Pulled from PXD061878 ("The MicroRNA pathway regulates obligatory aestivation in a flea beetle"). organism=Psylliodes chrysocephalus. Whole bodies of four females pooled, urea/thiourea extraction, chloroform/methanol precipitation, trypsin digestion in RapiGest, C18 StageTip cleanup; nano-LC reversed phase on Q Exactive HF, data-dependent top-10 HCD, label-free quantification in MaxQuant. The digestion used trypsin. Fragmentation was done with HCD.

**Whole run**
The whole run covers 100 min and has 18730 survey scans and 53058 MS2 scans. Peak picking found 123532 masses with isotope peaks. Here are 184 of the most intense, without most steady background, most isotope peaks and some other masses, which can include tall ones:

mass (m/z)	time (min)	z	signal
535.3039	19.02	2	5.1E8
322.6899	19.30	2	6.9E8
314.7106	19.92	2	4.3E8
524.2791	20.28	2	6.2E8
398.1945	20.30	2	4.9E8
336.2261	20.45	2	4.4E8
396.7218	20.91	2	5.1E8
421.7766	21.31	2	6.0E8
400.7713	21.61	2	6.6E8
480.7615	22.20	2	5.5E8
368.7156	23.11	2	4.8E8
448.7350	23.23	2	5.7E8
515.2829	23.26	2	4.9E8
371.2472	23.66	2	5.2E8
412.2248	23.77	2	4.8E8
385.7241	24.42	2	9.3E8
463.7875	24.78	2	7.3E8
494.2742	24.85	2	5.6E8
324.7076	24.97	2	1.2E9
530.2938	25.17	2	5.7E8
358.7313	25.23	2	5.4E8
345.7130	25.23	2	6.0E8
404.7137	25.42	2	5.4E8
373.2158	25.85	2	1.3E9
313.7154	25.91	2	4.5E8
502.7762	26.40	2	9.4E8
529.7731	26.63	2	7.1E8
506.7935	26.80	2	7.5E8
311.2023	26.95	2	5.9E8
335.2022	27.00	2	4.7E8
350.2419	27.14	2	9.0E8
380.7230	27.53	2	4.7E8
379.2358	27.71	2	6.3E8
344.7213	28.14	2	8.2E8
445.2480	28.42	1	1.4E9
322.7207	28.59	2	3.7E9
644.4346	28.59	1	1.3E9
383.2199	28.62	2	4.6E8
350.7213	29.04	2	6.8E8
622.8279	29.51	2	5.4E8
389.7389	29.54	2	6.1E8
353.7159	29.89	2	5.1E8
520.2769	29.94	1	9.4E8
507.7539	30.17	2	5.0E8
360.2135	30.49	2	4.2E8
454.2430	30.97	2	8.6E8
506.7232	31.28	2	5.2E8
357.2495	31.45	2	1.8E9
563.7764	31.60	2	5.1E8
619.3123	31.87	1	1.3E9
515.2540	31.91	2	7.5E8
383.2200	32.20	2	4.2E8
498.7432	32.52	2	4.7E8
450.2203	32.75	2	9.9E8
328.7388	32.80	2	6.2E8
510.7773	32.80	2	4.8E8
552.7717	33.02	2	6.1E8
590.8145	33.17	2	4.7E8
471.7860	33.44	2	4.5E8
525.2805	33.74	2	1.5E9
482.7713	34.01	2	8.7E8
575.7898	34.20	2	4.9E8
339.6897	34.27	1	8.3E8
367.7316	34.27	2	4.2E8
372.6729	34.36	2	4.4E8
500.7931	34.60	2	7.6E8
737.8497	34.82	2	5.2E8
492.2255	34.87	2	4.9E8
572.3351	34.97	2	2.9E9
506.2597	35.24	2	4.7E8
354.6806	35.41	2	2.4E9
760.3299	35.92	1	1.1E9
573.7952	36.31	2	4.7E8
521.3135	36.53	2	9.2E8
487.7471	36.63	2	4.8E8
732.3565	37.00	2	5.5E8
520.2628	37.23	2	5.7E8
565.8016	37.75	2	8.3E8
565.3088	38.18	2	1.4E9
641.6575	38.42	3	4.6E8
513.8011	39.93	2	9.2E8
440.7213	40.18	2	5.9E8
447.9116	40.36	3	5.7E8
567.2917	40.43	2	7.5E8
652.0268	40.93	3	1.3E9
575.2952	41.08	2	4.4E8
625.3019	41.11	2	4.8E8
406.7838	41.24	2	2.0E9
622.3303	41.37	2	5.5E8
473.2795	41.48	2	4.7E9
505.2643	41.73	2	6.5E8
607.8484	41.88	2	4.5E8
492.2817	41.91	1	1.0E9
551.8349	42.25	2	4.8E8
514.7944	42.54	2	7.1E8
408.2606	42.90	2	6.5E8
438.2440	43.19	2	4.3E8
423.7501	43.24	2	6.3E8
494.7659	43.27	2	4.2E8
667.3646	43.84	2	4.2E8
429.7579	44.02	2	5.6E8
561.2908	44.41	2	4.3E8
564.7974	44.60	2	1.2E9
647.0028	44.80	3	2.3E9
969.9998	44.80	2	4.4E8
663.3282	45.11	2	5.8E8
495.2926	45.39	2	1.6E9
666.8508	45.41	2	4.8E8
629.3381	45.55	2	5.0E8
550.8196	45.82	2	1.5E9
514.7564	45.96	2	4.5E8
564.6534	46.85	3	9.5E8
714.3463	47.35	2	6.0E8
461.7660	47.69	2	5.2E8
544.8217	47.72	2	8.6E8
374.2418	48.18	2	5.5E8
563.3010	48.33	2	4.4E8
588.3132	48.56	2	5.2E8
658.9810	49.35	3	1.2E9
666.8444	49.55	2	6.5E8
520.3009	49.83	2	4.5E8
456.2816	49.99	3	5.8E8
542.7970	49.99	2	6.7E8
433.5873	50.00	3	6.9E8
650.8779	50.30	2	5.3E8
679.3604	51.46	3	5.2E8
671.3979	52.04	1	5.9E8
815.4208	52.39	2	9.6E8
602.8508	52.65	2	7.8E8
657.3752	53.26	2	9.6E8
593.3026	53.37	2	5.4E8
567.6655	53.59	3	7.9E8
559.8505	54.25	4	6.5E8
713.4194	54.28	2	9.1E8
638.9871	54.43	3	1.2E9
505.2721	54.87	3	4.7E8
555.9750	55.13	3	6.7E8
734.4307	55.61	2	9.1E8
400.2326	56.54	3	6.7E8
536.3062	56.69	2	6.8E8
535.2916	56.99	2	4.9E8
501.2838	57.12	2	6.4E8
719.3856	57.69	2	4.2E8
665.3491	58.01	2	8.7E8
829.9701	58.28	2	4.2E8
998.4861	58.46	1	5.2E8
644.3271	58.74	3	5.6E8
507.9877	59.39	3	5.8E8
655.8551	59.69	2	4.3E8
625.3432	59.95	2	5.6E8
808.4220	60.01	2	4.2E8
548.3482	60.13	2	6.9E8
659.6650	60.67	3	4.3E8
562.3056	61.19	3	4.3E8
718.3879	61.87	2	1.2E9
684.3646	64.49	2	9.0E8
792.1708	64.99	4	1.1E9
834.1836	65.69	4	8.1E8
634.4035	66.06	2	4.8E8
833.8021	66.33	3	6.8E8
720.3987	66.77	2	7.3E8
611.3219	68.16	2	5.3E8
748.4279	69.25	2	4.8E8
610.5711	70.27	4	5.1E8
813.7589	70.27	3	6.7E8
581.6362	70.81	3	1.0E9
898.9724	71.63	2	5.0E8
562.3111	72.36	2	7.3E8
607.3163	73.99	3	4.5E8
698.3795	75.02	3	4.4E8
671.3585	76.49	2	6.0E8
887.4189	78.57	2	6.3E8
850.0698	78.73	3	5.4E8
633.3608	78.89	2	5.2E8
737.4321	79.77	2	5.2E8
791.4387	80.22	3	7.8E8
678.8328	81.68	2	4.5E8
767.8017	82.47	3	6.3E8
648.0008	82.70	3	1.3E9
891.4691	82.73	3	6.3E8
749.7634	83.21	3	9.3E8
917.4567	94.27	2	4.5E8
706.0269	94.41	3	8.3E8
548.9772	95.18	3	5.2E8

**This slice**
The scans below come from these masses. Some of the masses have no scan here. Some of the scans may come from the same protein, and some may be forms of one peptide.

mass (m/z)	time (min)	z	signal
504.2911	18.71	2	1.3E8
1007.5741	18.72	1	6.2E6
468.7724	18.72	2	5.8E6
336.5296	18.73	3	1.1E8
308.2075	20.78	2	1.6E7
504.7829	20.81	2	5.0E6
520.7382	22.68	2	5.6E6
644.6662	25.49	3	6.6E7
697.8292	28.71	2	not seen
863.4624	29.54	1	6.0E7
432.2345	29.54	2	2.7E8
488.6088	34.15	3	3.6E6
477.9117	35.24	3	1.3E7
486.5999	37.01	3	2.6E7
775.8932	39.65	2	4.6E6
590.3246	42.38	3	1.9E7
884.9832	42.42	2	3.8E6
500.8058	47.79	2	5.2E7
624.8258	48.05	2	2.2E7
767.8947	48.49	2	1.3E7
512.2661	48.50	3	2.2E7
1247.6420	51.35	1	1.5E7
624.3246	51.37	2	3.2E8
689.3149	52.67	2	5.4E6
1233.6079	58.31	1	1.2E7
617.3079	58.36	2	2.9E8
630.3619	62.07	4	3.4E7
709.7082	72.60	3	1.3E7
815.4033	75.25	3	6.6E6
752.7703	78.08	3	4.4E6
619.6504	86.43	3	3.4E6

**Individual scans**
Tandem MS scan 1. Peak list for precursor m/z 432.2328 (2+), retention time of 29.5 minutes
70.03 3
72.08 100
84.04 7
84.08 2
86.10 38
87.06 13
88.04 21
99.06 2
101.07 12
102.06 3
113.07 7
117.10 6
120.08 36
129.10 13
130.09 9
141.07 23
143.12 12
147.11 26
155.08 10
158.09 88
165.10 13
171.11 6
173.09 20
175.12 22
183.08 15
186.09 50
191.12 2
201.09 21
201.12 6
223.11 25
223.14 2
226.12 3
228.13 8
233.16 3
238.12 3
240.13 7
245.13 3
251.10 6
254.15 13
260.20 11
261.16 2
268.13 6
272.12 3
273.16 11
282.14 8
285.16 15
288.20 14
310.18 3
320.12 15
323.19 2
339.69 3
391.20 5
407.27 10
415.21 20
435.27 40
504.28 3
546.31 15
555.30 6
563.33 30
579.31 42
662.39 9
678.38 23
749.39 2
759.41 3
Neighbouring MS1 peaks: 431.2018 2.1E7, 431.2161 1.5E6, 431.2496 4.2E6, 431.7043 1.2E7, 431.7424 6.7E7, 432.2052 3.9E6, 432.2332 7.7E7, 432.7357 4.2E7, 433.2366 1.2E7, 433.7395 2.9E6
Annotation:
* 147.11 = y1 +K
* 260.20 = y2 +I
* 407.27 = y3 +F
* 579.31 = y5 +GD
* 678.38 = y6 +V
* 339.69 = y6²⁺
* 186.09 = b2 +NA
* 285.16 = b3 +V
* 129.10 = y1-H2O
* 130.09 = y1-NH3
* 504.28 = y4-H2O
* 268.13 = b3-NH3
* 87.06 = a1
* 158.09 = a2
* 143.12 = AV-CO internal
* 171.11 = AV internal
* 228.13 = AVG internal
* 233.16 = FI-CO internal
* 261.16 = FI internal
* 272.12 = VGD internal
* 320.12 = GDF internal
* 72.08 = immonium V
* 84.08 = immonium K-NH3
* 86.10 = immonium L/I
* 88.04 = immonium D
* 120.08 = immonium F
Match: NAVGDFIK, probable
Protein: Uncharacterized protein (PSYICH_LOCUS2310, A0A9P0G453)

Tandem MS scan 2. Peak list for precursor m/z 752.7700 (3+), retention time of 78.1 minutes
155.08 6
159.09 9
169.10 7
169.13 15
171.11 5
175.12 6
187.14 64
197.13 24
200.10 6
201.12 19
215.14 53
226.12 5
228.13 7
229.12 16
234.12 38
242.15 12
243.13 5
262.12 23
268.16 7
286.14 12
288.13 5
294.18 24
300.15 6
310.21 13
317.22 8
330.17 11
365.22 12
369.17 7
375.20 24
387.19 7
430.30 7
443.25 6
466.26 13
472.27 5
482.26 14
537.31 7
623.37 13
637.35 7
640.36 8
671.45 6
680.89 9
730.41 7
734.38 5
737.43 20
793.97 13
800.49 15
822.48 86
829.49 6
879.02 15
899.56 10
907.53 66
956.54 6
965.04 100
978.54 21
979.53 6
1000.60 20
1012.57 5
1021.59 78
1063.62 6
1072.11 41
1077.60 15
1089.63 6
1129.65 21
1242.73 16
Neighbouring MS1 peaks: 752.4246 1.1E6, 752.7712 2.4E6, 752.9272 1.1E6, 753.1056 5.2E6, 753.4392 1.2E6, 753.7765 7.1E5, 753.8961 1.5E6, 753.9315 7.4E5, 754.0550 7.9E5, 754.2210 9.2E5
Annotation:
* 294.18 = y2 +FK
* 365.22 = y3 +A
* 466.26 = y4 +T
* 537.31 = y5 +A
* 822.48 = y8 +ATL
* 1089.63 = y11 +PVA
* 623.37 = y12²⁺ +R
* 680.89 = y13²⁺ +D
* 737.43 = y14²⁺ +I
* 793.97 = y15²⁺ +L
* 879.02 = y17²⁺ +LG
* 907.53 = y18²⁺ +G
* 965.04 = y19²⁺ +D
* 1021.59 = y20²⁺ +I
* 1072.11 = y21²⁺ +T
* 215.14 = b2 +IT
* 443.25 = b4 +ID
* 956.54 = y19-NH3²⁺
* 1012.57 = y20-H2O²⁺
* 197.13 = b2-H2O
* 310.21 = b3-H2O
* 482.26 = b5-H2O
* 187.14 = a2
* 171.11 = GL internal
* 201.12 = ID-CO internal
* 228.13 = GLG internal
* 229.12 = ID internal
* 242.15 = VAA internal
* 268.16 = PVA internal
* 286.14 = IDG internal
* 330.17 = TID internal
* 387.19 = TIDG internal
Match: ITIDGLGLIDRPVAATLATAFK, secure
Protein: Uncharacterized protein (PSYICH_LOCUS2310, A0A9P0G453)

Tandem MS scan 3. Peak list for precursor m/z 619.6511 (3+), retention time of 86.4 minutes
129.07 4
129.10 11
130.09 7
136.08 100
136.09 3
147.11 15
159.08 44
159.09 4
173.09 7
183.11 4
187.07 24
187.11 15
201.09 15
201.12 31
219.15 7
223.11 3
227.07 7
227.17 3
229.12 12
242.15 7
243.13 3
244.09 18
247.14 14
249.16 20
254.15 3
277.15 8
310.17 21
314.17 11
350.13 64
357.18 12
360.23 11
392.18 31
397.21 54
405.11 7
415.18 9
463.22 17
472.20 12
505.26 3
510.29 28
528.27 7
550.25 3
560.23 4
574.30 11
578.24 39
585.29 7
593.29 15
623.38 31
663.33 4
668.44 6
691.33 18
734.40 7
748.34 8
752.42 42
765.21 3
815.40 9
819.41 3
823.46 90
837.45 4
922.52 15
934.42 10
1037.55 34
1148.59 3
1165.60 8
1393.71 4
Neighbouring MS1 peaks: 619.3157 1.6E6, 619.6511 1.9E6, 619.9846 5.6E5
Annotation:
* 147.11 = y1 +K
* 310.17 = y2 +Y
* 397.21 = y3 +S
* 510.29 = y4 +I
* 623.38 = y5 +L
* 752.42 = y6 +E
* 823.46 = y7 +A
* 922.52 = y8 +V
* 1037.55 = y9 +D
* 1165.60 = y10 +Q
* 1393.71 = y12 +DI
* 187.07 = b2 +DA
* 350.13 = b3 +Y
* 463.22 = b4 +I
* 578.24 = b5 +D
* 691.33 = b6 +I
* 934.42 = b8 +QD
* 129.10 = y1-H2O
* 130.09 = y1-NH3
* 734.40 = y6-H2O
* 1148.59 = y10-NH3
* 574.30 = y10-H2O²⁺
* 560.23 = b5-H2O
* 159.08 = a2
* 550.25 = a5
* 663.33 = a6
* 173.09 = AE-CO internal
* 183.11 = IS-H2O internal
* 201.09 = AE internal
* 201.12 = IS internal
* 227.17 = LI internal
* 229.12 = ID internal
* 242.15 = IQ internal
* 243.13 = EL internal
* 244.09 = QD internal
* 249.16 = YI-CO internal
* 277.15 = YI internal
* 314.17 = AEL internal
* 357.18 = DIQ internal
* 392.18 = YID internal
* 415.18 = DVAE internal
* 472.20 = DIQD internal
* 505.26 = YIDI internal
* 136.08 = immonium Y
Match: DAYIDIQDVAELISYK selected as M+1, secure
Protein: Indole-3-acetaldehyde oxidase (PSYICH_LOCUS2280, A0A9P0CKE7)

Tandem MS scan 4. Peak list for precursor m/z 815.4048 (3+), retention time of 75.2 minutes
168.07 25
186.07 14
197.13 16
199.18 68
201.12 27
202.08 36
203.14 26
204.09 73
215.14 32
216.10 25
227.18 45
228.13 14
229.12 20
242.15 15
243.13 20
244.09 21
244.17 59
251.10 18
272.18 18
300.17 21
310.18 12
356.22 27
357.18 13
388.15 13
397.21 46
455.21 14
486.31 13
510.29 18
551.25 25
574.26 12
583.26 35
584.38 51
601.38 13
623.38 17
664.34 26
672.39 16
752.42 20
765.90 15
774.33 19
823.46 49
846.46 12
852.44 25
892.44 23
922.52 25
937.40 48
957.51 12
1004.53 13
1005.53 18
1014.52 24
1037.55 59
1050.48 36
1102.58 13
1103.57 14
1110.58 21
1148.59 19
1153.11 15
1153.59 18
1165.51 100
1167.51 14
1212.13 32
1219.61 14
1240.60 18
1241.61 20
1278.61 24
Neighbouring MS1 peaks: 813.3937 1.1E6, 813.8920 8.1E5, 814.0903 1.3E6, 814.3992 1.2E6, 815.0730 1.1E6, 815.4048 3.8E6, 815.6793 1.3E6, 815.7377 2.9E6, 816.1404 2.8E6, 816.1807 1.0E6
Annotation:
* 310.18 = y2 +YK
* 397.21 = y3 +S
* 510.29 = y4 +I
* 623.38 = y5 +L
* 752.42 = y6 +E
* 823.46 = y7 +A
* 922.52 = y8 +V
* 1037.55 = y9 +D
* 216.10 = b2 +TN
* 774.33 = b7
* 937.40 = b8 +Y
* 1050.48 = b9 +I
* 1165.51 = b10 +D
* 583.26 = b10²⁺
* 1278.61 = b11 +I
* 1148.59 = y10-NH3
* 574.26 = b10-H2O²⁺
* 356.22 = ELI internal
* 357.18 = DIQ internal
Match: TNTDRDAYIDIQDVAELISYK selected as M+1, secure
Protein: Indole-3-acetaldehyde oxidase (PSYICH_LOCUS2280, A0A9P0CKE7)

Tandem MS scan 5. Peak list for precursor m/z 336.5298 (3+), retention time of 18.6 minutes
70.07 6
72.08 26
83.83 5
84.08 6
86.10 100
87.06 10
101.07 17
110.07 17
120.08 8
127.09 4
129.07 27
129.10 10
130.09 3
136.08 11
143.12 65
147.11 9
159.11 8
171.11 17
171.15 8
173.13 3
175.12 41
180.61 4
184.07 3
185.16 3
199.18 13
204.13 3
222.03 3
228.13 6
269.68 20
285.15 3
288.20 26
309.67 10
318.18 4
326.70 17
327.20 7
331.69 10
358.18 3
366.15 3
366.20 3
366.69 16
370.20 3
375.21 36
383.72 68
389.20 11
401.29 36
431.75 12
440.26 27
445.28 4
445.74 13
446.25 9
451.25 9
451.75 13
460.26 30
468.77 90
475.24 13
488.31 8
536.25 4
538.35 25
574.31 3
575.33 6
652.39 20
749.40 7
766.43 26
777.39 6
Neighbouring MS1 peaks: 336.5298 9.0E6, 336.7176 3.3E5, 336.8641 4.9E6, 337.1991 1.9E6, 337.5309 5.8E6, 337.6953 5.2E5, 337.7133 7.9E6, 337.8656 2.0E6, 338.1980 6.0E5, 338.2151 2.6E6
Annotation:
* 175.12 = y1 +R
* 288.20 = y2 +I
* 401.29 = y3 +L
* 538.35 = y4 +H
* 269.68 = y4²⁺
* 652.39 = y5 +N
* 326.70 = y5²⁺
* 766.43 = y6 +N
* 383.72 = y6²⁺
* 440.26 = y7²⁺ +L
* 468.77 = y8²⁺ +G
* 129.07 = b2 +AG
* 318.18 = y5-NH3²⁺
* 375.21 = y6-NH3²⁺
* 431.75 = y7-NH3²⁺
* 460.26 = y8-NH3²⁺
* 101.07 = a2
* 143.12 = GL-CO internal
* 171.11 = GL internal
* 228.13 = LN internal
* 285.15 = GLN internal
* 366.15 = NNH internal
* 86.10 = immonium L/I
* 87.06 = immonium N
* 110.07 = immonium H
Match: AGLNNHLIR, secure
Protein: Uncharacterized protein (PSYICH_LOCUS2310, A0A9P0G453)

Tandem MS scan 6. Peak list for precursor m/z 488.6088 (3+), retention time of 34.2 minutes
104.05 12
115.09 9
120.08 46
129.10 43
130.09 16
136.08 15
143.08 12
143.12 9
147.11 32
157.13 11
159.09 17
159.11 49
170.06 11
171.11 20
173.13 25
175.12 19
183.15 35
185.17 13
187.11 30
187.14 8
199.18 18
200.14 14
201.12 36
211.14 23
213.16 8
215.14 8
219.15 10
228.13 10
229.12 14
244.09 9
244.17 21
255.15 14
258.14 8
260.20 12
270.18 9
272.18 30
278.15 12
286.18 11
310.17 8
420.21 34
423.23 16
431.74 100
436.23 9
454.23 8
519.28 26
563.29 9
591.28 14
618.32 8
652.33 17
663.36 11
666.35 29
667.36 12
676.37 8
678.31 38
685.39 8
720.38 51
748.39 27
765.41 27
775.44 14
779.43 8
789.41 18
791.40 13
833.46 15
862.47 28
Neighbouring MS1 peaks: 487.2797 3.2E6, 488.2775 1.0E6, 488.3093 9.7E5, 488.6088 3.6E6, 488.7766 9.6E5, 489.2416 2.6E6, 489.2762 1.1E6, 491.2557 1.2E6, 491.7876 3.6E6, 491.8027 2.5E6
Annotation:
* 147.11 = y1 +K
* 420.21 = y4 +GSE
* 519.28 = y5 +V
* 666.35 = y6 +F
* 779.43 = y7 +L
* 685.39 = b6
* 129.10 = y1-H2O
* 130.09 = y1-NH3
* 258.14 = y2-H2O
* 862.47 = y8-H2O
* 431.74 = y8-H2O²⁺
* 211.14 = b2-NH3
* 454.23 = b4-NH3
* 120.08 = immonium F
Match: VKNEITLFVGSEK, probable
Protein: Indole-3-acetaldehyde oxidase (PSYICH_LOCUS2280, A0A9P0CKE7)

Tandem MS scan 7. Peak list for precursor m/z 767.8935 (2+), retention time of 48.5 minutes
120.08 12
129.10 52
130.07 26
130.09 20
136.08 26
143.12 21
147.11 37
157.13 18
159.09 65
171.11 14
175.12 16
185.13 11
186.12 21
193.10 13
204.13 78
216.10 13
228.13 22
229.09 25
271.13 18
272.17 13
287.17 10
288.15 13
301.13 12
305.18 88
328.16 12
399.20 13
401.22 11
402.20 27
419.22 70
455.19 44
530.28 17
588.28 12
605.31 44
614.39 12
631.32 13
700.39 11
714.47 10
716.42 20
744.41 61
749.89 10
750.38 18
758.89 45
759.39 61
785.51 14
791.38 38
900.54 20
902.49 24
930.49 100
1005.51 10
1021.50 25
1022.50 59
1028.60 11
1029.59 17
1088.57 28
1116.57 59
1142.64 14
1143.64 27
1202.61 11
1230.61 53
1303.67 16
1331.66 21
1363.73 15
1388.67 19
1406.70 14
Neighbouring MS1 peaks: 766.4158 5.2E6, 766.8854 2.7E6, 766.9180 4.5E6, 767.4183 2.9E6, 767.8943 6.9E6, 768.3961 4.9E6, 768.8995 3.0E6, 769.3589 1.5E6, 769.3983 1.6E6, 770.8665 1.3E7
Annotation:
* 147.11 = y1 +K
* 204.13 = y2 +G
* 305.18 = y3 +T
* 419.22 = y4 +N
* 605.31 = y5 +W
* 791.38 = y6 +W
* 1005.51 = y8 +TI
* 288.15 = b2 +MR
* 530.28 = b4 +LE
* 631.32 = b5 +T
* 744.41 = b6 +I
* 930.49 = b7 +W
* 1116.57 = b8 +W
* 1230.61 = b9 +N
* 1331.66 = b10 +T
* 1388.67 = b11 +G
* 129.10 = y1-H2O
* 130.09 = y1-NH3
* 186.12 = y2-H2O
* 287.17 = y3-H2O
* 401.22 = y4-H2O
* 402.20 = y4-NH3
* 588.28 = y5-NH3
* 271.13 = b2-NH3
* 716.42 = a6
* 902.49 = a7
* 1088.57 = a8
* 1202.61 = a9
* 1303.67 = a10
* 758.89 = precursor-H2O²⁺
* 759.39 = precursor-NH3²⁺
* 216.10 = NT internal
* 301.13 = WN internal
* 159.09 = immonium W
Match: MRLETIWWNTGK, secure
Protein: Uncharacterized protein (PSYICH_LOCUS2310, A0A9P0G453)

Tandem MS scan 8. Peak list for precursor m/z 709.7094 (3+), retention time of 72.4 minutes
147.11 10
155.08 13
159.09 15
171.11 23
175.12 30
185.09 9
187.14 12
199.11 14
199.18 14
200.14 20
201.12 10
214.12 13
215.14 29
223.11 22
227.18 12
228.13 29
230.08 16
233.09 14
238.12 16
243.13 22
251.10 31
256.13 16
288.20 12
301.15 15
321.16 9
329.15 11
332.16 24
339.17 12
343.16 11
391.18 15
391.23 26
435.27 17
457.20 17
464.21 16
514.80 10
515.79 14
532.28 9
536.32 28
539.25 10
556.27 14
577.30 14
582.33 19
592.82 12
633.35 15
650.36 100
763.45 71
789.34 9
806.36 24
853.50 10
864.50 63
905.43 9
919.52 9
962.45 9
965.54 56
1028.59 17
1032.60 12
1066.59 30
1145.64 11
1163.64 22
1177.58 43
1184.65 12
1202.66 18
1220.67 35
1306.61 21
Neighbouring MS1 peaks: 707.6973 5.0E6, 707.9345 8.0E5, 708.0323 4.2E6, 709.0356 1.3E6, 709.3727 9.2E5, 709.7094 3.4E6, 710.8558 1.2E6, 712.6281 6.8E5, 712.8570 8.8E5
Annotation:
* 175.12 = y1 +R
* 288.20 = y2 +L
* 435.27 = y3 +F
* 536.32 = y4 +T
* 650.36 = y5 +N
* 763.45 = y6 +L
* 864.50 = y7 +T
* 965.54 = y8 +T
* 1066.59 = y9 +T
* 1163.64 = y10 +P
* 582.33 = y10²⁺
* 1220.67 = y11 +G
* 251.10 = b2 +YS
* 464.21 = b4 +VN
* 577.30 = b5 +L
* 806.36 = b7 +ND
* 905.43 = b8 +V
* 1145.64 = y10-H2O
* 1202.66 = y11-H2O
* 233.09 = b2-H2O
* 332.16 = b3-H2O
* 789.34 = b7-NH3
* 223.11 = a2
* 155.08 = GP internal
* 171.11 = PT-CO internal
* 187.14 = TL-CO internal
* 199.11 = PT internal
* 200.14 = NL-CO internal
* 214.12 = VN internal
* 215.14 = TL internal
* 228.13 = NL internal
* 230.08 = ND internal
* 238.12 = GPT-H2O internal
* 256.13 = GPT internal
* 301.15 = SVN internal
* 329.15 = NDV internal
* 343.16 = LND internal
* 457.20 = NLND internal
Match: YSVNLNDVGPTTTLNTFLR selected as M+2, probable
Protein: Indole-3-acetaldehyde oxidase (PSYICH_LOCUS2280, A0A9P0CKE7)

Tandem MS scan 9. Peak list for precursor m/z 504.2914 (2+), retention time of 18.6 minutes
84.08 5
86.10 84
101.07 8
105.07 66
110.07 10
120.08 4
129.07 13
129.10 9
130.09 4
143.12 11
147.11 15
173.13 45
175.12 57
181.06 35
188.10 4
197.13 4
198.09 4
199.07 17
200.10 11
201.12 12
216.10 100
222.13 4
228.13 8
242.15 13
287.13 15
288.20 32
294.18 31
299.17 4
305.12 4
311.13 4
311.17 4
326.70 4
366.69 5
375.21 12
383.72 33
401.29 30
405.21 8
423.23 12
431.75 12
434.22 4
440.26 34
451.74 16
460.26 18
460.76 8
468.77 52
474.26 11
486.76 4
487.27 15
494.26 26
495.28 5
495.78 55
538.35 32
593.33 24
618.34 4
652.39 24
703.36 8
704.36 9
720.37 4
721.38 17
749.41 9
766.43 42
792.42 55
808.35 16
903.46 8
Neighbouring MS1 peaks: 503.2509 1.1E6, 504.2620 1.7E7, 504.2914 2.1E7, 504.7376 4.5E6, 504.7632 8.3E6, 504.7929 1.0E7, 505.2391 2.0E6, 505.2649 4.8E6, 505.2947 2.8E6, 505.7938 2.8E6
The same neutral mass as scan 5, at another charge and at about the same time. Recurring here: scan 5's y3, y4, y5, y5²⁺, y6, y6²⁺, y7²⁺ and y8²⁺.
Annotation:
* 175.12 = y1 +R
* 288.20 = y2 +I
* 401.29 = y3 +L
* 538.35 = y4 +H
* 652.39 = y5 +N
* 326.70 = y5²⁺
* 766.43 = y6 +N
* 383.72 = y6²⁺
* 440.26 = y7²⁺ +L
* 468.77 = y8²⁺ +G
* 129.07 = b2 +AG
* 242.15 = b3 +L
* 749.41 = y6-NH3
* 375.21 = y6-NH3²⁺
* 431.75 = y7-NH3²⁺
* 460.26 = y8-NH3²⁺
* 101.07 = a2
* 495.78 = precursor-NH3²⁺
* 228.13 = LN internal
* 86.10 = immonium L/I
* 110.07 = immonium H
Match: AGLNNHLIR, secure
Protein: Uncharacterized protein (PSYICH_LOCUS2310, A0A9P0G453)

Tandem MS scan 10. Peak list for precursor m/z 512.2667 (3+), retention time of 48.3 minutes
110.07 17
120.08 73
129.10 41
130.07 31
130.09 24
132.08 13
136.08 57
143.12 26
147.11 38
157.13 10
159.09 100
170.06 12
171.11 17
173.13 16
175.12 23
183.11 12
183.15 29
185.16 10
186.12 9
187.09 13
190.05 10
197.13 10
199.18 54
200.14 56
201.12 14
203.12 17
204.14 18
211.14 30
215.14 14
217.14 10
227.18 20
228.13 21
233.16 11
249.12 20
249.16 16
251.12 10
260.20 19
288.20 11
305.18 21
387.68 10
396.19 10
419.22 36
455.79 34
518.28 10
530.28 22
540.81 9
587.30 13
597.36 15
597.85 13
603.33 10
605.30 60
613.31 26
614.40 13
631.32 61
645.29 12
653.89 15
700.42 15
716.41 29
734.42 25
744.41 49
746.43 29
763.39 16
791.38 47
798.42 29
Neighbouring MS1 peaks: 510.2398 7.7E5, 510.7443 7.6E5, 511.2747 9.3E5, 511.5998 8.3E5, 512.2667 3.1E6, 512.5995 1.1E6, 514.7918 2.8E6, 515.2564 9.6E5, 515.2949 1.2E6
Same neutral mass as scan 7, at another charge and at about the same time. Shared peaks include that scan's b5, b6, y1, y2, y3, y4, y5 and y6.
Annotation:
* 147.11 = y1 +K
* 204.14 = y2 +G
* 305.18 = y3 +T
* 419.22 = y4 +N
* 605.30 = y5 +W
* 791.38 = y6 +W
* 396.19 = y6²⁺
* 201.12 = b3²⁺ +MRL
* 530.28 = b4 +E
* 631.32 = b5 +T
* 744.41 = b6 +I
* 129.10 = y1-H2O
* 130.09 = y1-NH3
* 186.12 = y2-H2O
* 587.30 = y5-H2O
* 387.68 = y6-NH3²⁺
* 613.31 = b5-H2O
* 603.33 = a5
* 716.41 = a6
* 159.09 = immonium W
Match: MRLETIWWNTGK, secure
Protein: Uncharacterized protein (PSYICH_LOCUS2310, A0A9P0G453)

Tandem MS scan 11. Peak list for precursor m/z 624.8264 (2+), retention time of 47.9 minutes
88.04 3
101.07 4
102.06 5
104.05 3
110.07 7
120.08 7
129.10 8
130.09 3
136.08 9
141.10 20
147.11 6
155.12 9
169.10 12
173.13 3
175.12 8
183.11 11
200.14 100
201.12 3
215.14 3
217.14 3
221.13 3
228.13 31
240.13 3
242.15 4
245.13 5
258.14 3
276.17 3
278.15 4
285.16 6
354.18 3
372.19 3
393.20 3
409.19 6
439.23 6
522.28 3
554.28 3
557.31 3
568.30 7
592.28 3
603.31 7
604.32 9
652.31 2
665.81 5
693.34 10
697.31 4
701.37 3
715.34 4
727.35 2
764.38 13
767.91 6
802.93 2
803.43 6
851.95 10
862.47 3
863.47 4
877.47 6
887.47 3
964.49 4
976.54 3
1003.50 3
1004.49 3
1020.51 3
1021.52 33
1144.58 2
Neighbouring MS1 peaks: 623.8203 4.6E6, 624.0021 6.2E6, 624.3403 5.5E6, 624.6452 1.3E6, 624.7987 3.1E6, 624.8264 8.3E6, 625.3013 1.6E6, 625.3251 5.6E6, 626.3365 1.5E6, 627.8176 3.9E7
Annotation:
* 147.11 = y1 +K
* 278.15 = y2 +M
* 409.19 = y3 +M
* 522.28 = y4 +L
* 693.34 = y6 +GN
* 764.38 = y7 +A
* 877.47 = y8 +L
* 964.49 = y9 +S
* 1021.52 = y10 +G
* 228.13 = b2 +NI
* 285.16 = b3 +G
* 372.19 = b4 +S
* 129.10 = y1-H2O
* 130.09 = y1-NH3
* 1003.50 = y10-H2O
* 1004.49 = y10-NH3
* 354.18 = b4-H2O
* 200.14 = a2
* 173.13 = SL-CO internal
* 183.11 = SL-H2O internal
* 201.12 = SL internal
* 217.14 = LM-CO internal
* 240.13 = IGS-H2O internal
* 242.15 = LAG internal
* 245.13 = LM internal
* 258.14 = IGS internal
* 104.05 = immonium M
Match: NIGSLAGNLMMK, secure
Protein: Indole-3-acetaldehyde oxidase (PSYICH_LOCUS2280, A0A9P0CKE7)

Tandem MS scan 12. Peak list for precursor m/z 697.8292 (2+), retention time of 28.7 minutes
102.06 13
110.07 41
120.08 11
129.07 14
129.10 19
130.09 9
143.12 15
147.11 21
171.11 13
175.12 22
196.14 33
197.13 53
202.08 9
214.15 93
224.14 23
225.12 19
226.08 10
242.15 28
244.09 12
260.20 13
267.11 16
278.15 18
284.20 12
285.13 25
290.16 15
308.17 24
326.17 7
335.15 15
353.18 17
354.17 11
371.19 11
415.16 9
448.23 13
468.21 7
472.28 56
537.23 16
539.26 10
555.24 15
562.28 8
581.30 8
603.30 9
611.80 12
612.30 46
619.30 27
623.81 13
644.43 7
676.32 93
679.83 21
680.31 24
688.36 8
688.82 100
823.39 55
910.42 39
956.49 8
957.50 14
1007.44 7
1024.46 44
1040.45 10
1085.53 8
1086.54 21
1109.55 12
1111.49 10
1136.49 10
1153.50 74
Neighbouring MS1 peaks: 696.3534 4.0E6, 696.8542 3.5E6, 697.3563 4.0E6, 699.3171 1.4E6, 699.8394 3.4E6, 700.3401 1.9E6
Annotation:
* 175.12 = y1 +R
* 335.15 = y2 +C[Carbamidomethyl]
* 448.23 = y3 +I
* 562.28 = y4 +N
* 619.30 = y5 +G
* 676.32 = y6 +G
* 823.39 = y7 +F
* 910.42 = y8 +S
* 1024.46 = y9 +N
* 1153.50 = y10 +E
* 242.15 = b2 +QI
* 371.19 = b3 +E
* 1007.44 = y9-NH3
* 224.14 = b2-H2O
* 225.12 = b2-NH3
* 353.18 = b3-H2O
* 354.17 = b3-NH3
* 468.21 = b4-NH3
* 555.24 = b5-NH3
* 214.15 = a2
* 688.82 = precursor-H2O²⁺
* 202.08 = NS internal
* 226.08 = EN-H2O internal
* 244.09 = EN internal
* 102.06 = immonium E
* 120.08 = immonium F
Match: QIENSFGGNIC[Carbamidomethyl]R, uncertain or QIENSFGGNLC[Carbamidomethyl]R, uncertain
The I/L forms fit the peaks equally well.
Protein: Indole-3-acetaldehyde oxidase (PSYICH_LOCUS2280, A0A9P0CKE7)

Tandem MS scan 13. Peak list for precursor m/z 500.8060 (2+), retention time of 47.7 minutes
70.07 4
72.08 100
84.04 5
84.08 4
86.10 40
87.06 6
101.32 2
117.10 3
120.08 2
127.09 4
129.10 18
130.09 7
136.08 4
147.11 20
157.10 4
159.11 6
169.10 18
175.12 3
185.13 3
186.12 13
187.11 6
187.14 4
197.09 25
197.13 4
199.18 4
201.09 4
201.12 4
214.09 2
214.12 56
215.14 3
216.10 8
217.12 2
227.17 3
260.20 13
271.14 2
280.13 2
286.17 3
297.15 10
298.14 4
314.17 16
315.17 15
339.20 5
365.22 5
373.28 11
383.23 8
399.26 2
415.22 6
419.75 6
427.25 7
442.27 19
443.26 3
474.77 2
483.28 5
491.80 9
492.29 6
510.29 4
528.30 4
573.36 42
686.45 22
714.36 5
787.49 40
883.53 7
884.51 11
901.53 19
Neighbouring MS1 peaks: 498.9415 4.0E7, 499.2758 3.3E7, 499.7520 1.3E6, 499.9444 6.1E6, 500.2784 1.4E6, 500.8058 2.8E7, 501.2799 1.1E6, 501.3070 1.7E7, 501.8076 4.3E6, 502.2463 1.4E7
Annotation:
* 147.11 = y1 +K
* 260.20 = y2 +L
* 373.28 = y3 +L
* 573.36 = y5 +AE
* 686.45 = y6 +L
* 787.49 = y7 +T
* 901.53 = y8 +N
* 214.12 = b2 +VN
* 315.17 = b3 +T
* 129.10 = y1-H2O
* 130.09 = y1-NH3
* 883.53 = y8-H2O
* 884.51 = y8-NH3
* 442.27 = y8-H2O²⁺
* 197.09 = b2-NH3
* 297.15 = b3-H2O
* 298.14 = b3-NH3
* 186.12 = a2
* 491.80 = precursor-H2O²⁺
* 492.29 = precursor-NH3²⁺
* 185.13 = LA internal
* 187.14 = TL-CO internal
* 197.13 = TL-H2O internal
* 199.18 = LL-CO internal
* 201.09 = AE internal
* 215.14 = TL internal
* 216.10 = NT internal
* 227.17 = LL internal
* 286.17 = TLA internal
* 314.17 = LAE internal
* 415.22 = TLAE internal
* 427.25 = LAEL internal
* 72.08 = immonium V
* 84.04 = immonium E-H2O
* 84.08 = immonium K-NH3
* 86.10 = immonium L/I
* 87.06 = immonium N
Match: VNTLAELLK, secure
Protein: Indole-3-acetaldehyde oxidase (PSYICH_LOCUS2280, A0A9P0CKE7)

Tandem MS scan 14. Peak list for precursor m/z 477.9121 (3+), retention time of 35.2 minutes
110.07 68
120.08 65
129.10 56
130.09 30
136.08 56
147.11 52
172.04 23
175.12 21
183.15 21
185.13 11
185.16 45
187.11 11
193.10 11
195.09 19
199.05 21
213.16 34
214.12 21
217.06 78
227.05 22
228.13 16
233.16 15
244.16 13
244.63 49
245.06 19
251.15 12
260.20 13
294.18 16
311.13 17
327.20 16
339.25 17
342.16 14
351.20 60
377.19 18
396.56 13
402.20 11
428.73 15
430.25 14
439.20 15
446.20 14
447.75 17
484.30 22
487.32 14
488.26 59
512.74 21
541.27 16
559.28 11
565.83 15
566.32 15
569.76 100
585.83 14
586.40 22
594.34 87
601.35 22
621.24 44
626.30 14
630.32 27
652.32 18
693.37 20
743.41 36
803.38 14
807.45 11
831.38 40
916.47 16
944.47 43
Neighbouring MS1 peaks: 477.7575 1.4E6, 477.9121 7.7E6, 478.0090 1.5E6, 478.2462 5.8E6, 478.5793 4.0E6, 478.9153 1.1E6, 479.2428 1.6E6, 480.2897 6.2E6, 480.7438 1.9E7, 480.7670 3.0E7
Annotation:
* 147.11 = y1 +K
* 294.18 = y2 +F
* 351.20 = y3 +G
* 488.26 = y4 +H
* 244.63 = y4²⁺
* 601.35 = y5 +L
* 484.30 = y8²⁺ +RPI
* 565.83 = y9²⁺ +Y
* 594.34 = y10²⁺ +G
* 396.56 = y10³⁺
* 245.06 = b2 +C[Pyro-carbamidomethyl]T
* 621.24 = b5 +GYR
* 311.13 = b5²⁺
* 831.38 = b7 +PI
* 944.47 = b8 +L
* 541.27 = b9²⁺ +H
* 129.10 = y1-H2O
* 130.09 = y1-NH3
* 585.83 = y10-NH3²⁺
* 227.05 = b2-H2O
* 217.06 = a2
* 803.38 = a7
* 916.47 = a8
* 195.09 = HG internal
* 251.15 = LH internal
* 342.16 = HGF internal
* 377.19 = GYR internal
* 110.07 = immonium H
* 120.08 = immonium F
* 136.08 = immonium Y
Match: C[Pyro-carbamidomethyl]TGYRPILHGFK, favoured
Protein: Indole-3-acetaldehyde oxidase (PSYICH_LOCUS2280, A0A9P0CKE7), if the peptide is right

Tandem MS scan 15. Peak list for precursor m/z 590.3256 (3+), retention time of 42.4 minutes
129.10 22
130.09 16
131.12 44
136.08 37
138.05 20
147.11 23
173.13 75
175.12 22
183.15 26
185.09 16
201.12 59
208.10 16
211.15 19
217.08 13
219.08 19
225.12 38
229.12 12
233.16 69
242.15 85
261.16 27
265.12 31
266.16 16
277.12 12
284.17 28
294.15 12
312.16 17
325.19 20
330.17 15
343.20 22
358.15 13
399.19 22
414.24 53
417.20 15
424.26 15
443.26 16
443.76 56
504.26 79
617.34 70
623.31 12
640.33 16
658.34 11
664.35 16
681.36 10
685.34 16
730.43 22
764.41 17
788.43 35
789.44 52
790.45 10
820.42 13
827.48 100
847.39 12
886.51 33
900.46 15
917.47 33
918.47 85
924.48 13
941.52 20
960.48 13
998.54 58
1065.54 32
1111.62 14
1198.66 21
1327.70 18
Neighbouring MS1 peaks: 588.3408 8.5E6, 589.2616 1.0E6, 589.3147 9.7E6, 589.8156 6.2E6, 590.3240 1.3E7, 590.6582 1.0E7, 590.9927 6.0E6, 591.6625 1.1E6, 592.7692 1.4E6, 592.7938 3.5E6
Annotation:
* 147.11 = y1 +K
* 284.17 = y2 +H
* 504.26 = y4 +GY
* 617.34 = y5 +I
* 730.43 = y6 +L
* 827.48 = y7 +P
* 414.24 = y7²⁺
* 941.52 = y8 +N
* 998.54 = y9 +G
* 1111.62 = y10 +I
* 1198.66 = y11 +S
* 1327.70 = y12 +E
* 664.35 = y12²⁺
* 764.41 = y14²⁺ +TV
* 242.15 = b2 +IQ
* 343.20 = b3 +T
* 658.34 = b6 +VES
* 129.10 = y1-H2O
* 130.09 = y1-NH3
* 266.16 = y2-H2O
* 225.12 = b2-NH3
* 325.19 = b3-H2O
* 424.26 = b4-H2O
* 640.33 = b6-H2O
* 924.48 = b9-H2O
* 173.13 = TV-CO internal
* 183.15 = PL-CO internal
* 201.12 = TV internal
* 211.15 = PL internal
* 217.08 = ES internal
* 229.12 = VE internal
* 312.16 = TVE-H2O internal
* 330.17 = TVE internal
* 358.15 = GYH internal
* 417.20 = TVES internal
* 136.08 = immonium Y
Match: IQTVESIGNPLIGYHK, secure
Protein: Indole-3-acetaldehyde oxidase (PSYICH_LOCUS2280, A0A9P0CKE7)

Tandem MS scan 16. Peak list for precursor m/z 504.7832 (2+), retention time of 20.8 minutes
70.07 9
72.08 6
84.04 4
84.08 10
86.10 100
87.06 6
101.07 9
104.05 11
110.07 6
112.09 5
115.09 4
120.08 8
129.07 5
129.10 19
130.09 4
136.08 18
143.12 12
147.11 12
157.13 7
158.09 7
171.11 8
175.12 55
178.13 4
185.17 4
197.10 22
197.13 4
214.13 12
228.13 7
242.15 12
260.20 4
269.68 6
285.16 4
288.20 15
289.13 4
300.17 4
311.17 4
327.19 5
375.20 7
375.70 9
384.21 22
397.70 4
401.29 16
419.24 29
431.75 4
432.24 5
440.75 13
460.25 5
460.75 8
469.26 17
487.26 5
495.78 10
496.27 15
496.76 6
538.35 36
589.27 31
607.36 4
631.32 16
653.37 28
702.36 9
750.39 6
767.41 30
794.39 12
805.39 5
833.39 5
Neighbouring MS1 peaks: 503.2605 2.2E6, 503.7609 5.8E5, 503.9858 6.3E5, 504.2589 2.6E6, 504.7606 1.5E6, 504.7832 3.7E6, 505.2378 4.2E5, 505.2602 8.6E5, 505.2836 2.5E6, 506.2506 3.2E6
Against scan 9, this peptide measures about 0.98 Da heavier. Shared peaks include scan 9's b2, b3, y1, y2, y3 and y4. Moved by the same mass, divided by the ion's charge: that scan's y5 to 653.37, y5²⁺ to 327.19, y6 to 767.41, y6²⁺ to 384.21, y7²⁺ to 440.75.
Annotation:
* 175.12 = y1 +R
* 288.20 = y2 +I
* 401.29 = y3 +L
* 538.35 = y4 +H
* 269.68 = y4²⁺
* 653.37 = y5 +N[Deamidated]
* 327.19 = y5²⁺
* 767.41 = y6 +N
* 384.21 = y6²⁺
* 440.75 = y7²⁺ +L
* 469.26 = y8²⁺ +G
* 129.07 = b2 +AG
* 242.15 = b3 +L
* 158.09 = y1-NH3
* 750.39 = y6-NH3
* 375.70 = y6-NH3²⁺
* 432.24 = y7-NH3²⁺
* 460.75 = y8-NH3²⁺
* 101.07 = a2
* 495.78 = precursor-H2O²⁺
* 496.27 = precursor-NH3²⁺
* 143.12 = GL-CO internal
* 171.11 = GL internal
* 228.13 = LN internal
* 285.16 = GLN internal
* 86.10 = immonium L/I
* 87.06 = immonium N
* 110.07 = immonium H
* 112.09 = immonium R-NH3
Match: AGLNN[Deamidated]HLIR, secure
Protein: Uncharacterized protein (PSYICH_LOCUS2310, A0A9P0G453)

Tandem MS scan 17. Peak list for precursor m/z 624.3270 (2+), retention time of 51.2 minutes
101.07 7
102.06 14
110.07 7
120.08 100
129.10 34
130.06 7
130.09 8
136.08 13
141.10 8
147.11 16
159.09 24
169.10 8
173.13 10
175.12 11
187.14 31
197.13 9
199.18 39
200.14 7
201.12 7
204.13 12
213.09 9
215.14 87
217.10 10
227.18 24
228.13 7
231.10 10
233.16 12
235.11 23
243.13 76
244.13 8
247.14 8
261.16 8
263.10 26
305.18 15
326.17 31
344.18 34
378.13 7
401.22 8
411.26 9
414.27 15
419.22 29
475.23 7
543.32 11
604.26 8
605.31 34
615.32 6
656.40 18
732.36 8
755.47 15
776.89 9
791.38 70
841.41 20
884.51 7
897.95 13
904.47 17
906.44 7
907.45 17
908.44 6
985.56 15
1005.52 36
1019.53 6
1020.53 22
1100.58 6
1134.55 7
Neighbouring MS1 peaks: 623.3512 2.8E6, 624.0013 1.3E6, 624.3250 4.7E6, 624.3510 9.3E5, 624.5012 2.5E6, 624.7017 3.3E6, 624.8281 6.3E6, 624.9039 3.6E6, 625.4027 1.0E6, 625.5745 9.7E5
Relative to scan 7, this peptide measures about 287.13 Da lighter. Shared peaks include scan 7's y1, y2, y3, y4, y5, y6 and y8. Shifted by that mass: that scan's b5 to 344.18 (b3 here).
Annotation:
* 147.11 = y1 +K
* 204.13 = y2 +G
* 305.18 = y3 +T
* 419.22 = y4 +N
* 605.31 = y5 +W
* 791.38 = y6 +W
* 904.47 = y7 +I
* 1005.52 = y8 +T
* 1134.55 = y9 +E
* 243.13 = b2 +LE
* 344.18 = b3 +T
* 129.10 = y1-H2O
* 130.09 = y1-NH3
* 401.22 = y4-H2O
* 326.17 = b3-H2O
* 215.14 = a2
* 615.32 = precursor-H2O²⁺
* 213.09 = ET-H2O internal
* 231.10 = ET internal
* 102.06 = immonium E
* 159.09 = immonium W
Match: LETIWWNTGK, secure
Protein: Uncharacterized protein (PSYICH_LOCUS2310, A0A9P0G453)

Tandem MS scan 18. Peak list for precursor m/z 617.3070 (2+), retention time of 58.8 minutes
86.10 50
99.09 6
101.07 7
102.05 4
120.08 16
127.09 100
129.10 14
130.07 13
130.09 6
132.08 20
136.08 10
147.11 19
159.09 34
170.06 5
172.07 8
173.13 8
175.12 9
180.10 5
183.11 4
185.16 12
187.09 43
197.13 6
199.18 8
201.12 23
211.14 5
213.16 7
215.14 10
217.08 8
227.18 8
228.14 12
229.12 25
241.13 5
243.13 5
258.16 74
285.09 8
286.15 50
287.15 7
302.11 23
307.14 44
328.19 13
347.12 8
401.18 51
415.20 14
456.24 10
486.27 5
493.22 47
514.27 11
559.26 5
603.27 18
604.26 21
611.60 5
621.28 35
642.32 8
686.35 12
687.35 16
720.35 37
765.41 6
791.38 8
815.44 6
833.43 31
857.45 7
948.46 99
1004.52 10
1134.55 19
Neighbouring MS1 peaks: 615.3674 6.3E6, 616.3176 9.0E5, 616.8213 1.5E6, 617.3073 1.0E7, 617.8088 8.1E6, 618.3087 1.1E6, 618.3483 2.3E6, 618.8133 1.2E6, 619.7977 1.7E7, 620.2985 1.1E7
Annotation:
* 147.11 = y1 +K
* 307.14 = y2 +C[Carbamidomethyl]
* 493.22 = y3 +W
* 621.28 = y4 +Q
* 720.35 = y5 +V
* 833.43 = y6 +L
* 948.46 = y7 +D
* 1134.55 = y8 +W
* 286.15 = b2 +VW
* 401.18 = b3 +D
* 514.27 = b4 +L
* 129.10 = y1-H2O
* 130.09 = y1-NH3
* 603.27 = y4-H2O
* 604.26 = y4-NH3
* 559.26 = y8-NH3²⁺
* 258.16 = a2
* 486.27 = a4
* 185.16 = LV-CO internal
* 201.12 = DL-CO internal
* 213.16 = LV internal
* 228.14 = VQ internal
* 229.12 = DL internal
* 302.11 = WD internal
* 328.19 = DLV internal
* 347.12 = WC[Carbamidomethyl] internal
* 415.20 = WDL internal
* 456.24 = DLVQ internal
* 86.10 = immonium L/I
* 101.07 = immonium Q
* 159.09 = immonium W
Match: VWDLVQWC[Carbamidomethyl]K, secure
Protein: Uncharacterized protein (PSYICH_LOCUS2310, A0A9P0G453)

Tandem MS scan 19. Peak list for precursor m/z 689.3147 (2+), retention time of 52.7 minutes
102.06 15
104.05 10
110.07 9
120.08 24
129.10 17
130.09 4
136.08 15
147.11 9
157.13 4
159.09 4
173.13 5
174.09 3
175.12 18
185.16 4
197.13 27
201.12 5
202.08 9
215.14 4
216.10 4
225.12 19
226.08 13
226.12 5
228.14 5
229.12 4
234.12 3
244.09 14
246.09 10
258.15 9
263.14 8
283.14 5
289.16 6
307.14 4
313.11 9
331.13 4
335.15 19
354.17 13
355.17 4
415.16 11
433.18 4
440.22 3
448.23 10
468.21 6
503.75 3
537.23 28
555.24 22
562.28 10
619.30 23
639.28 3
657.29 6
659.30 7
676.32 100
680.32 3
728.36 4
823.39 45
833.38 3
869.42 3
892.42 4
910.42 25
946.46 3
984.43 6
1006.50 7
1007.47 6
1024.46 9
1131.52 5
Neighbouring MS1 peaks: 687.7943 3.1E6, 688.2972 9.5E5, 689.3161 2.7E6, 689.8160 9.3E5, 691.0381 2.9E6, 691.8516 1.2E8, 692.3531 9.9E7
Annotation:
* 175.12 = y1 +R
* 335.15 = y2 +C[Carbamidomethyl]
* 448.23 = y3 +I
* 562.28 = y4 +N
* 619.30 = y5 +G
* 676.32 = y6 +G
* 823.39 = y7 +F
* 910.42 = y8 +S
* 1024.46 = y9 +N
* 225.12 = b2 +[Gln->pyro-Glu]-QI
* 354.17 = b3 +E
* 468.21 = b4 +N
* 555.24 = b5 +S
* 659.30 = y6-NH3
* 537.23 = b5-H2O
* 197.13 = a2
* 440.22 = a4
* 174.09 = NS-CO internal
* 202.08 = NS internal
* 216.10 = EN-CO internal
* 226.08 = EN-H2O internal
* 228.14 = NI internal
* 244.09 = EN internal
* 102.06 = immonium E
* 120.08 = immonium F
Match: [Gln->pyro-Glu]-QIENSFGGNIC[Carbamidomethyl]R, uncertain or [Gln->pyro-Glu]-QIENSFGGNLC[Carbamidomethyl]R, uncertain
The I/L forms fit the peaks equally well.
Protein: Indole-3-acetaldehyde oxidase (PSYICH_LOCUS2280, A0A9P0CKE7)

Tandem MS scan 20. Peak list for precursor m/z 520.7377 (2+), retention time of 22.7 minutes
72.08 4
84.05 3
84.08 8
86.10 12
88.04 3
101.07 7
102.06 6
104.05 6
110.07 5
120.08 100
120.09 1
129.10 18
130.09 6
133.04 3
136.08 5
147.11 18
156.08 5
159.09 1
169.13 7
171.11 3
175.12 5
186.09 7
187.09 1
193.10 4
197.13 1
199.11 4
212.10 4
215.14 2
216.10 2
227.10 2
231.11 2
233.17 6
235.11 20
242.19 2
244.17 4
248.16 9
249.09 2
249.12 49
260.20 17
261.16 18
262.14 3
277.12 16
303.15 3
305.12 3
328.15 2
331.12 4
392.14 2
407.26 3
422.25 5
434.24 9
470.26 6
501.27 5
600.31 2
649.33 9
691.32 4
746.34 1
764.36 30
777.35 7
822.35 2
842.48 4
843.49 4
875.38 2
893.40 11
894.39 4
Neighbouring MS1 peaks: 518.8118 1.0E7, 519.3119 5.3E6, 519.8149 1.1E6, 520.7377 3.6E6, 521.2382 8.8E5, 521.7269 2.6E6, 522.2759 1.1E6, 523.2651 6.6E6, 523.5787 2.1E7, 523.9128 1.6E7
Annotation:
* 147.11 = y1 +K
* 248.16 = y2 +T
* 434.24 = y3 +W
* 649.33 = y5 +SQ
* 764.36 = y6 +D
* 893.40 = y7 +E
* 277.12 = b2 +FE
* 392.14 = b3 +D
* 129.10 = y1-H2O
* 130.09 = y1-NH3
* 746.34 = y6-H2O
* 875.38 = y7-H2O
* 249.12 = a2
* 216.10 = SQ internal
* 331.12 = DSQ internal
* 84.05 = immonium E-H2O
* 84.08 = immonium K-NH3
* 88.04 = immonium D
* 101.07 = immonium Q
* 102.06 = immonium E
* 120.08 = immonium F
* 159.09 = immonium W
Match: FEDSQWTK, secure
Protein: Indole-3-acetaldehyde oxidase (PSYICH_LOCUS2280, A0A9P0CKE7)

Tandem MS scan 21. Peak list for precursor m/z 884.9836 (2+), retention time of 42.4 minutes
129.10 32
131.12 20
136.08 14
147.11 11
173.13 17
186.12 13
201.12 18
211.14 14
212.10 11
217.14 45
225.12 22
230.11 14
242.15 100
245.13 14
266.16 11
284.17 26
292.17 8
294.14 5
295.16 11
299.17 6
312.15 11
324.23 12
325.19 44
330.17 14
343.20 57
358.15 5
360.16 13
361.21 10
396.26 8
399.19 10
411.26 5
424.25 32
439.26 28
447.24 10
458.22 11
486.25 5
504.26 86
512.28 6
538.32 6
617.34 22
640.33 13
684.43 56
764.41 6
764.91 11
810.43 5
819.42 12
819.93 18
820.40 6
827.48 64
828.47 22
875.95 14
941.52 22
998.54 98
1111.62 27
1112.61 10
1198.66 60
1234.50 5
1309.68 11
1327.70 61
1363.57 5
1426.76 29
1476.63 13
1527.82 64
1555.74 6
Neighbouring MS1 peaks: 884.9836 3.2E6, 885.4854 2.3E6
Same neutral mass as scan 15, in a different charge state and at about the same time. Shared peaks include that scan's y5, y7, y8, y9, y10, y11, y12 and y14²⁺.
Annotation:
* 147.11 = y1 +K
* 284.17 = y2 +H
* 447.24 = y3 +Y
* 504.26 = y4 +G
* 617.34 = y5 +I
* 827.48 = y7 +PL
* 941.52 = y8 +N
* 998.54 = y9 +G
* 1111.62 = y10 +I
* 1198.66 = y11 +S
* 1327.70 = y12 +E
* 1426.76 = y13 +V
* 1527.82 = y14 +T
* 764.41 = y14²⁺
* 242.15 = b2 +IQ
* 343.20 = b3 +T
* 129.10 = y1-H2O
* 266.16 = y2-H2O
* 1309.68 = y12-H2O
* 819.93 = y15-NH3²⁺
* 225.12 = b2-NH3
* 325.19 = b3-H2O
* 424.25 = b4-H2O
* 640.33 = b6-H2O
* 810.43 = b8-H2O
* 173.13 = TV-CO internal
* 201.12 = TV internal
* 211.14 = PL internal
* 212.10 = NP internal
* 230.11 = QT internal
* 312.15 = TVE-H2O internal
* 324.23 = PLI internal
* 330.17 = TVE internal
* 358.15 = GYH internal
* 458.22 = QTVE internal
* 136.08 = immonium Y
Match: IQTVESIGNPLIGYHK, secure
Protein: Indole-3-acetaldehyde oxidase (PSYICH_LOCUS2280, A0A9P0CKE7)

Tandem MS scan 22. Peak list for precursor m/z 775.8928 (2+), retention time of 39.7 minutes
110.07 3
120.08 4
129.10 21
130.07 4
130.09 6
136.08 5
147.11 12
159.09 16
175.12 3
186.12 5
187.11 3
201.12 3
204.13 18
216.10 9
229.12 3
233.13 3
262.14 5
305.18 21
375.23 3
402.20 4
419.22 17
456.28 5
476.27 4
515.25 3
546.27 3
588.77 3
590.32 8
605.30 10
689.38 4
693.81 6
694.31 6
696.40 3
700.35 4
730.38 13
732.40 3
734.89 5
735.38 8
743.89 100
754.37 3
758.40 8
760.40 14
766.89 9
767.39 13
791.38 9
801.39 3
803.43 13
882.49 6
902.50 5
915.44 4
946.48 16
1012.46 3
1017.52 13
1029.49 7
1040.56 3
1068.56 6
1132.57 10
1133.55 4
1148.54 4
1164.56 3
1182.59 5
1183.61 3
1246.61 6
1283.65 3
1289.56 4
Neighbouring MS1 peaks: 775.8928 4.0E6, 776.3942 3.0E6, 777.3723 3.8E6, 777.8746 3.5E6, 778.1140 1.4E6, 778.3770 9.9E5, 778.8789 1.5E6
Compared with scan 10, the neutral mass is about 15.99 Da heavier. Shared peaks include scan 10's y1, y2, y3, y4, y5 and y6. Moved by the same mass: that scan's b4 to 546.27, b6 to 760.40.
Annotation:
* 147.11 = y1 +K
* 204.13 = y2 +G
* 305.18 = y3 +T
* 419.22 = y4 +N
* 605.30 = y5 +W
* 791.38 = y6 +W
* 546.27 = b4
* 760.40 = b6 +TI
* 946.48 = b7 +W
* 1132.57 = b8 +W
* 1246.61 = b9 +N
* 129.10 = y1-H2O
* 130.09 = y1-NH3
* 186.12 = y2-H2O
* 187.11 = y2-NH3
* 402.20 = y4-NH3
* 696.40 = b6-CH4SO
* 1068.56 = b8-CH4SO
* 1283.65 = b10-CH4SO
* 732.40 = a6
* 743.89 = precursor-CH4SO²⁺
* 766.89 = precursor-H2O²⁺
* 767.39 = precursor-NH3²⁺
* 159.09 = immonium W
Match: M[Oxidation]RLETIWWNTGK, secure
Protein: Uncharacterized protein (PSYICH_LOCUS2310, A0A9P0G453)

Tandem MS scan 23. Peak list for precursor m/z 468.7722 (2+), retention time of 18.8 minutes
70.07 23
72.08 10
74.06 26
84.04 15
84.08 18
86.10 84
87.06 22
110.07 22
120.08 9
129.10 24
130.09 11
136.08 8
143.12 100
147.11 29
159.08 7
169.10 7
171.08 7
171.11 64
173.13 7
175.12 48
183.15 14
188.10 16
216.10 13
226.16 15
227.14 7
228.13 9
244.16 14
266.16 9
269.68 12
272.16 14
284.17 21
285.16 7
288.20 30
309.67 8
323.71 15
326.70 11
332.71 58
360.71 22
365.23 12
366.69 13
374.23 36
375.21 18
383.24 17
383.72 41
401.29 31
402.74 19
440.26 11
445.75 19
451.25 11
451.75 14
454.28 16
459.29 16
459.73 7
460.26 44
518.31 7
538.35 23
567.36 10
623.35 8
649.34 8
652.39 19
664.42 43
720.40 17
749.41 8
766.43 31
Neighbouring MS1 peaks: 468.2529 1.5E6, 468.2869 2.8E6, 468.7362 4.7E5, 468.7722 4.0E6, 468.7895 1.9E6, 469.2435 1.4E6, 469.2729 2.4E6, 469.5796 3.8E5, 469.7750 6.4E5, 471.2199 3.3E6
Against scan 5, the neutral mass is about 71.04 Da lighter. The two peak together, so the shorter may have broken off the longer in the ion source. Recurring here: scan 5's y3, y4, y4²⁺, y5, y5²⁺, y6, y6²⁺ and y7²⁺.
Annotation:
* 175.12 = y1 +R
* 288.20 = y2 +I
* 401.29 = y3 +L
* 538.35 = y4 +H
* 269.68 = y4²⁺
* 652.39 = y5 +N
* 326.70 = y5²⁺
* 766.43 = y6 +N
* 383.72 = y6²⁺
* 440.26 = y7²⁺ +L
* 171.11 = b2 +GL
* 285.16 = b3 +N
* 649.34 = b6 +NHL
* 749.41 = y6-NH3
* 375.21 = y6-NH3²⁺
* 143.12 = a2
* 460.26 = precursor-NH3²⁺
* 228.13 = LN internal
* 86.10 = immonium L/I
* 87.06 = immonium N
* 110.07 = immonium H
Match: GLNNHLIR, secure
Protein: Uncharacterized protein (PSYICH_LOCUS2310, A0A9P0G453)

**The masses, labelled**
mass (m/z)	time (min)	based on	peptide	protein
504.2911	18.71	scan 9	AGLNNHLIR	Uncharacterized protein (A0A9P0G453)
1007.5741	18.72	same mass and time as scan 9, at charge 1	AGLNNHLIR	Uncharacterized protein (A0A9P0G453)
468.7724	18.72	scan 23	GLNNHLIR	Uncharacterized protein (A0A9P0G453)
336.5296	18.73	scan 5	AGLNNHLIR	Uncharacterized protein (A0A9P0G453)
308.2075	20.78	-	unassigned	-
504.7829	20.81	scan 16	AGLNN[Deamidated]HLIR	Uncharacterized protein (A0A9P0G453)
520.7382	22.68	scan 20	FEDSQWTK	Indole-3-acetaldehyde oxidase (A0A9P0CKE7)
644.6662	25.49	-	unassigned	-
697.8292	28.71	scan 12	QIENSFGGNIC[Carbamidomethyl]R (I or L uncertain)	Indole-3-acetaldehyde oxidase (A0A9P0CKE7)
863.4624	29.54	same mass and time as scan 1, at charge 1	NAVGDFIK	Uncharacterized protein (A0A9P0G453)
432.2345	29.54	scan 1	NAVGDFIK	Uncharacterized protein (A0A9P0G453)
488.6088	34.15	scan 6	VKNEITLFVGSEK	Indole-3-acetaldehyde oxidase (A0A9P0CKE7)
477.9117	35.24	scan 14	C[Pyro-carbamidomethyl]TGYRPILHGFK (uncertain)	Indole-3-acetaldehyde oxidase (A0A9P0CKE7), if the peptide is right
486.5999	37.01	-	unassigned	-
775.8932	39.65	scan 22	M[Oxidation]RLETIWWNTGK	Uncharacterized protein (A0A9P0G453)
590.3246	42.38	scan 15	IQTVESIGNPLIGYHK	Indole-3-acetaldehyde oxidase (A0A9P0CKE7)
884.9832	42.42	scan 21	IQTVESIGNPLIGYHK	Indole-3-acetaldehyde oxidase (A0A9P0CKE7)
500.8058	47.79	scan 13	VNTLAELLK	Indole-3-acetaldehyde oxidase (A0A9P0CKE7)
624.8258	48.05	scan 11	NIGSLAGNLMMK	Indole-3-acetaldehyde oxidase (A0A9P0CKE7)
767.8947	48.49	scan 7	MRLETIWWNTGK	Uncharacterized protein (A0A9P0G453)
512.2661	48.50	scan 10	MRLETIWWNTGK	Uncharacterized protein (A0A9P0G453)
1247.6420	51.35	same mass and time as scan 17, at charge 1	LETIWWNTGK	Uncharacterized protein (A0A9P0G453)
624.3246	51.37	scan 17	LETIWWNTGK	Uncharacterized protein (A0A9P0G453)
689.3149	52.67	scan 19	[Gln->pyro-Glu]-QIENSFGGNIC[Carbamidomethyl]R (I or L uncertain)	Indole-3-acetaldehyde oxidase (A0A9P0CKE7)
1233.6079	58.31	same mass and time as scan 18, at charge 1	VWDLVQWC[Carbamidomethyl]K	Uncharacterized protein (A0A9P0G453)
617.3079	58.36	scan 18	VWDLVQWC[Carbamidomethyl]K	Uncharacterized protein (A0A9P0G453)
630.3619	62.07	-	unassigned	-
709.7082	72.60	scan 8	YSVNLNDVGPTTTLNTFLR selected as M+2	Indole-3-acetaldehyde oxidase (A0A9P0CKE7)
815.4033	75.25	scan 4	TNTDRDAYIDIQDVAELISYK selected as M+1	Indole-3-acetaldehyde oxidase (A0A9P0CKE7)
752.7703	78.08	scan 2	ITIDGLGLIDRPVAATLATAFK	Uncharacterized protein (A0A9P0G453)
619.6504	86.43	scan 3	DAYIDIQDVAELISYK selected as M+1	Indole-3-acetaldehyde oxidase (A0A9P0CKE7)

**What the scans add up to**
- Scans 1, 2, 5, 7, 9, 10, 16, 17, 18, 22 and 23: 7 peptides of Uncharacterized protein (PSYICH_LOCUS2310, A0A9P0G453). These scans cover residues 174-233 of its 242 residues.
- Scans 3, 4, 6, 8, 11, 12, 13, 15, 19, 20 and 21: 9 peptides of Indole-3-acetaldehyde oxidase (PSYICH_LOCUS2280, A0A9P0CKE7). These scans cover residues 3-34, 86-101, 138-149, 200-216, 239-259 and 309-320 of its 1249 residues. Scan 14 may belong here too.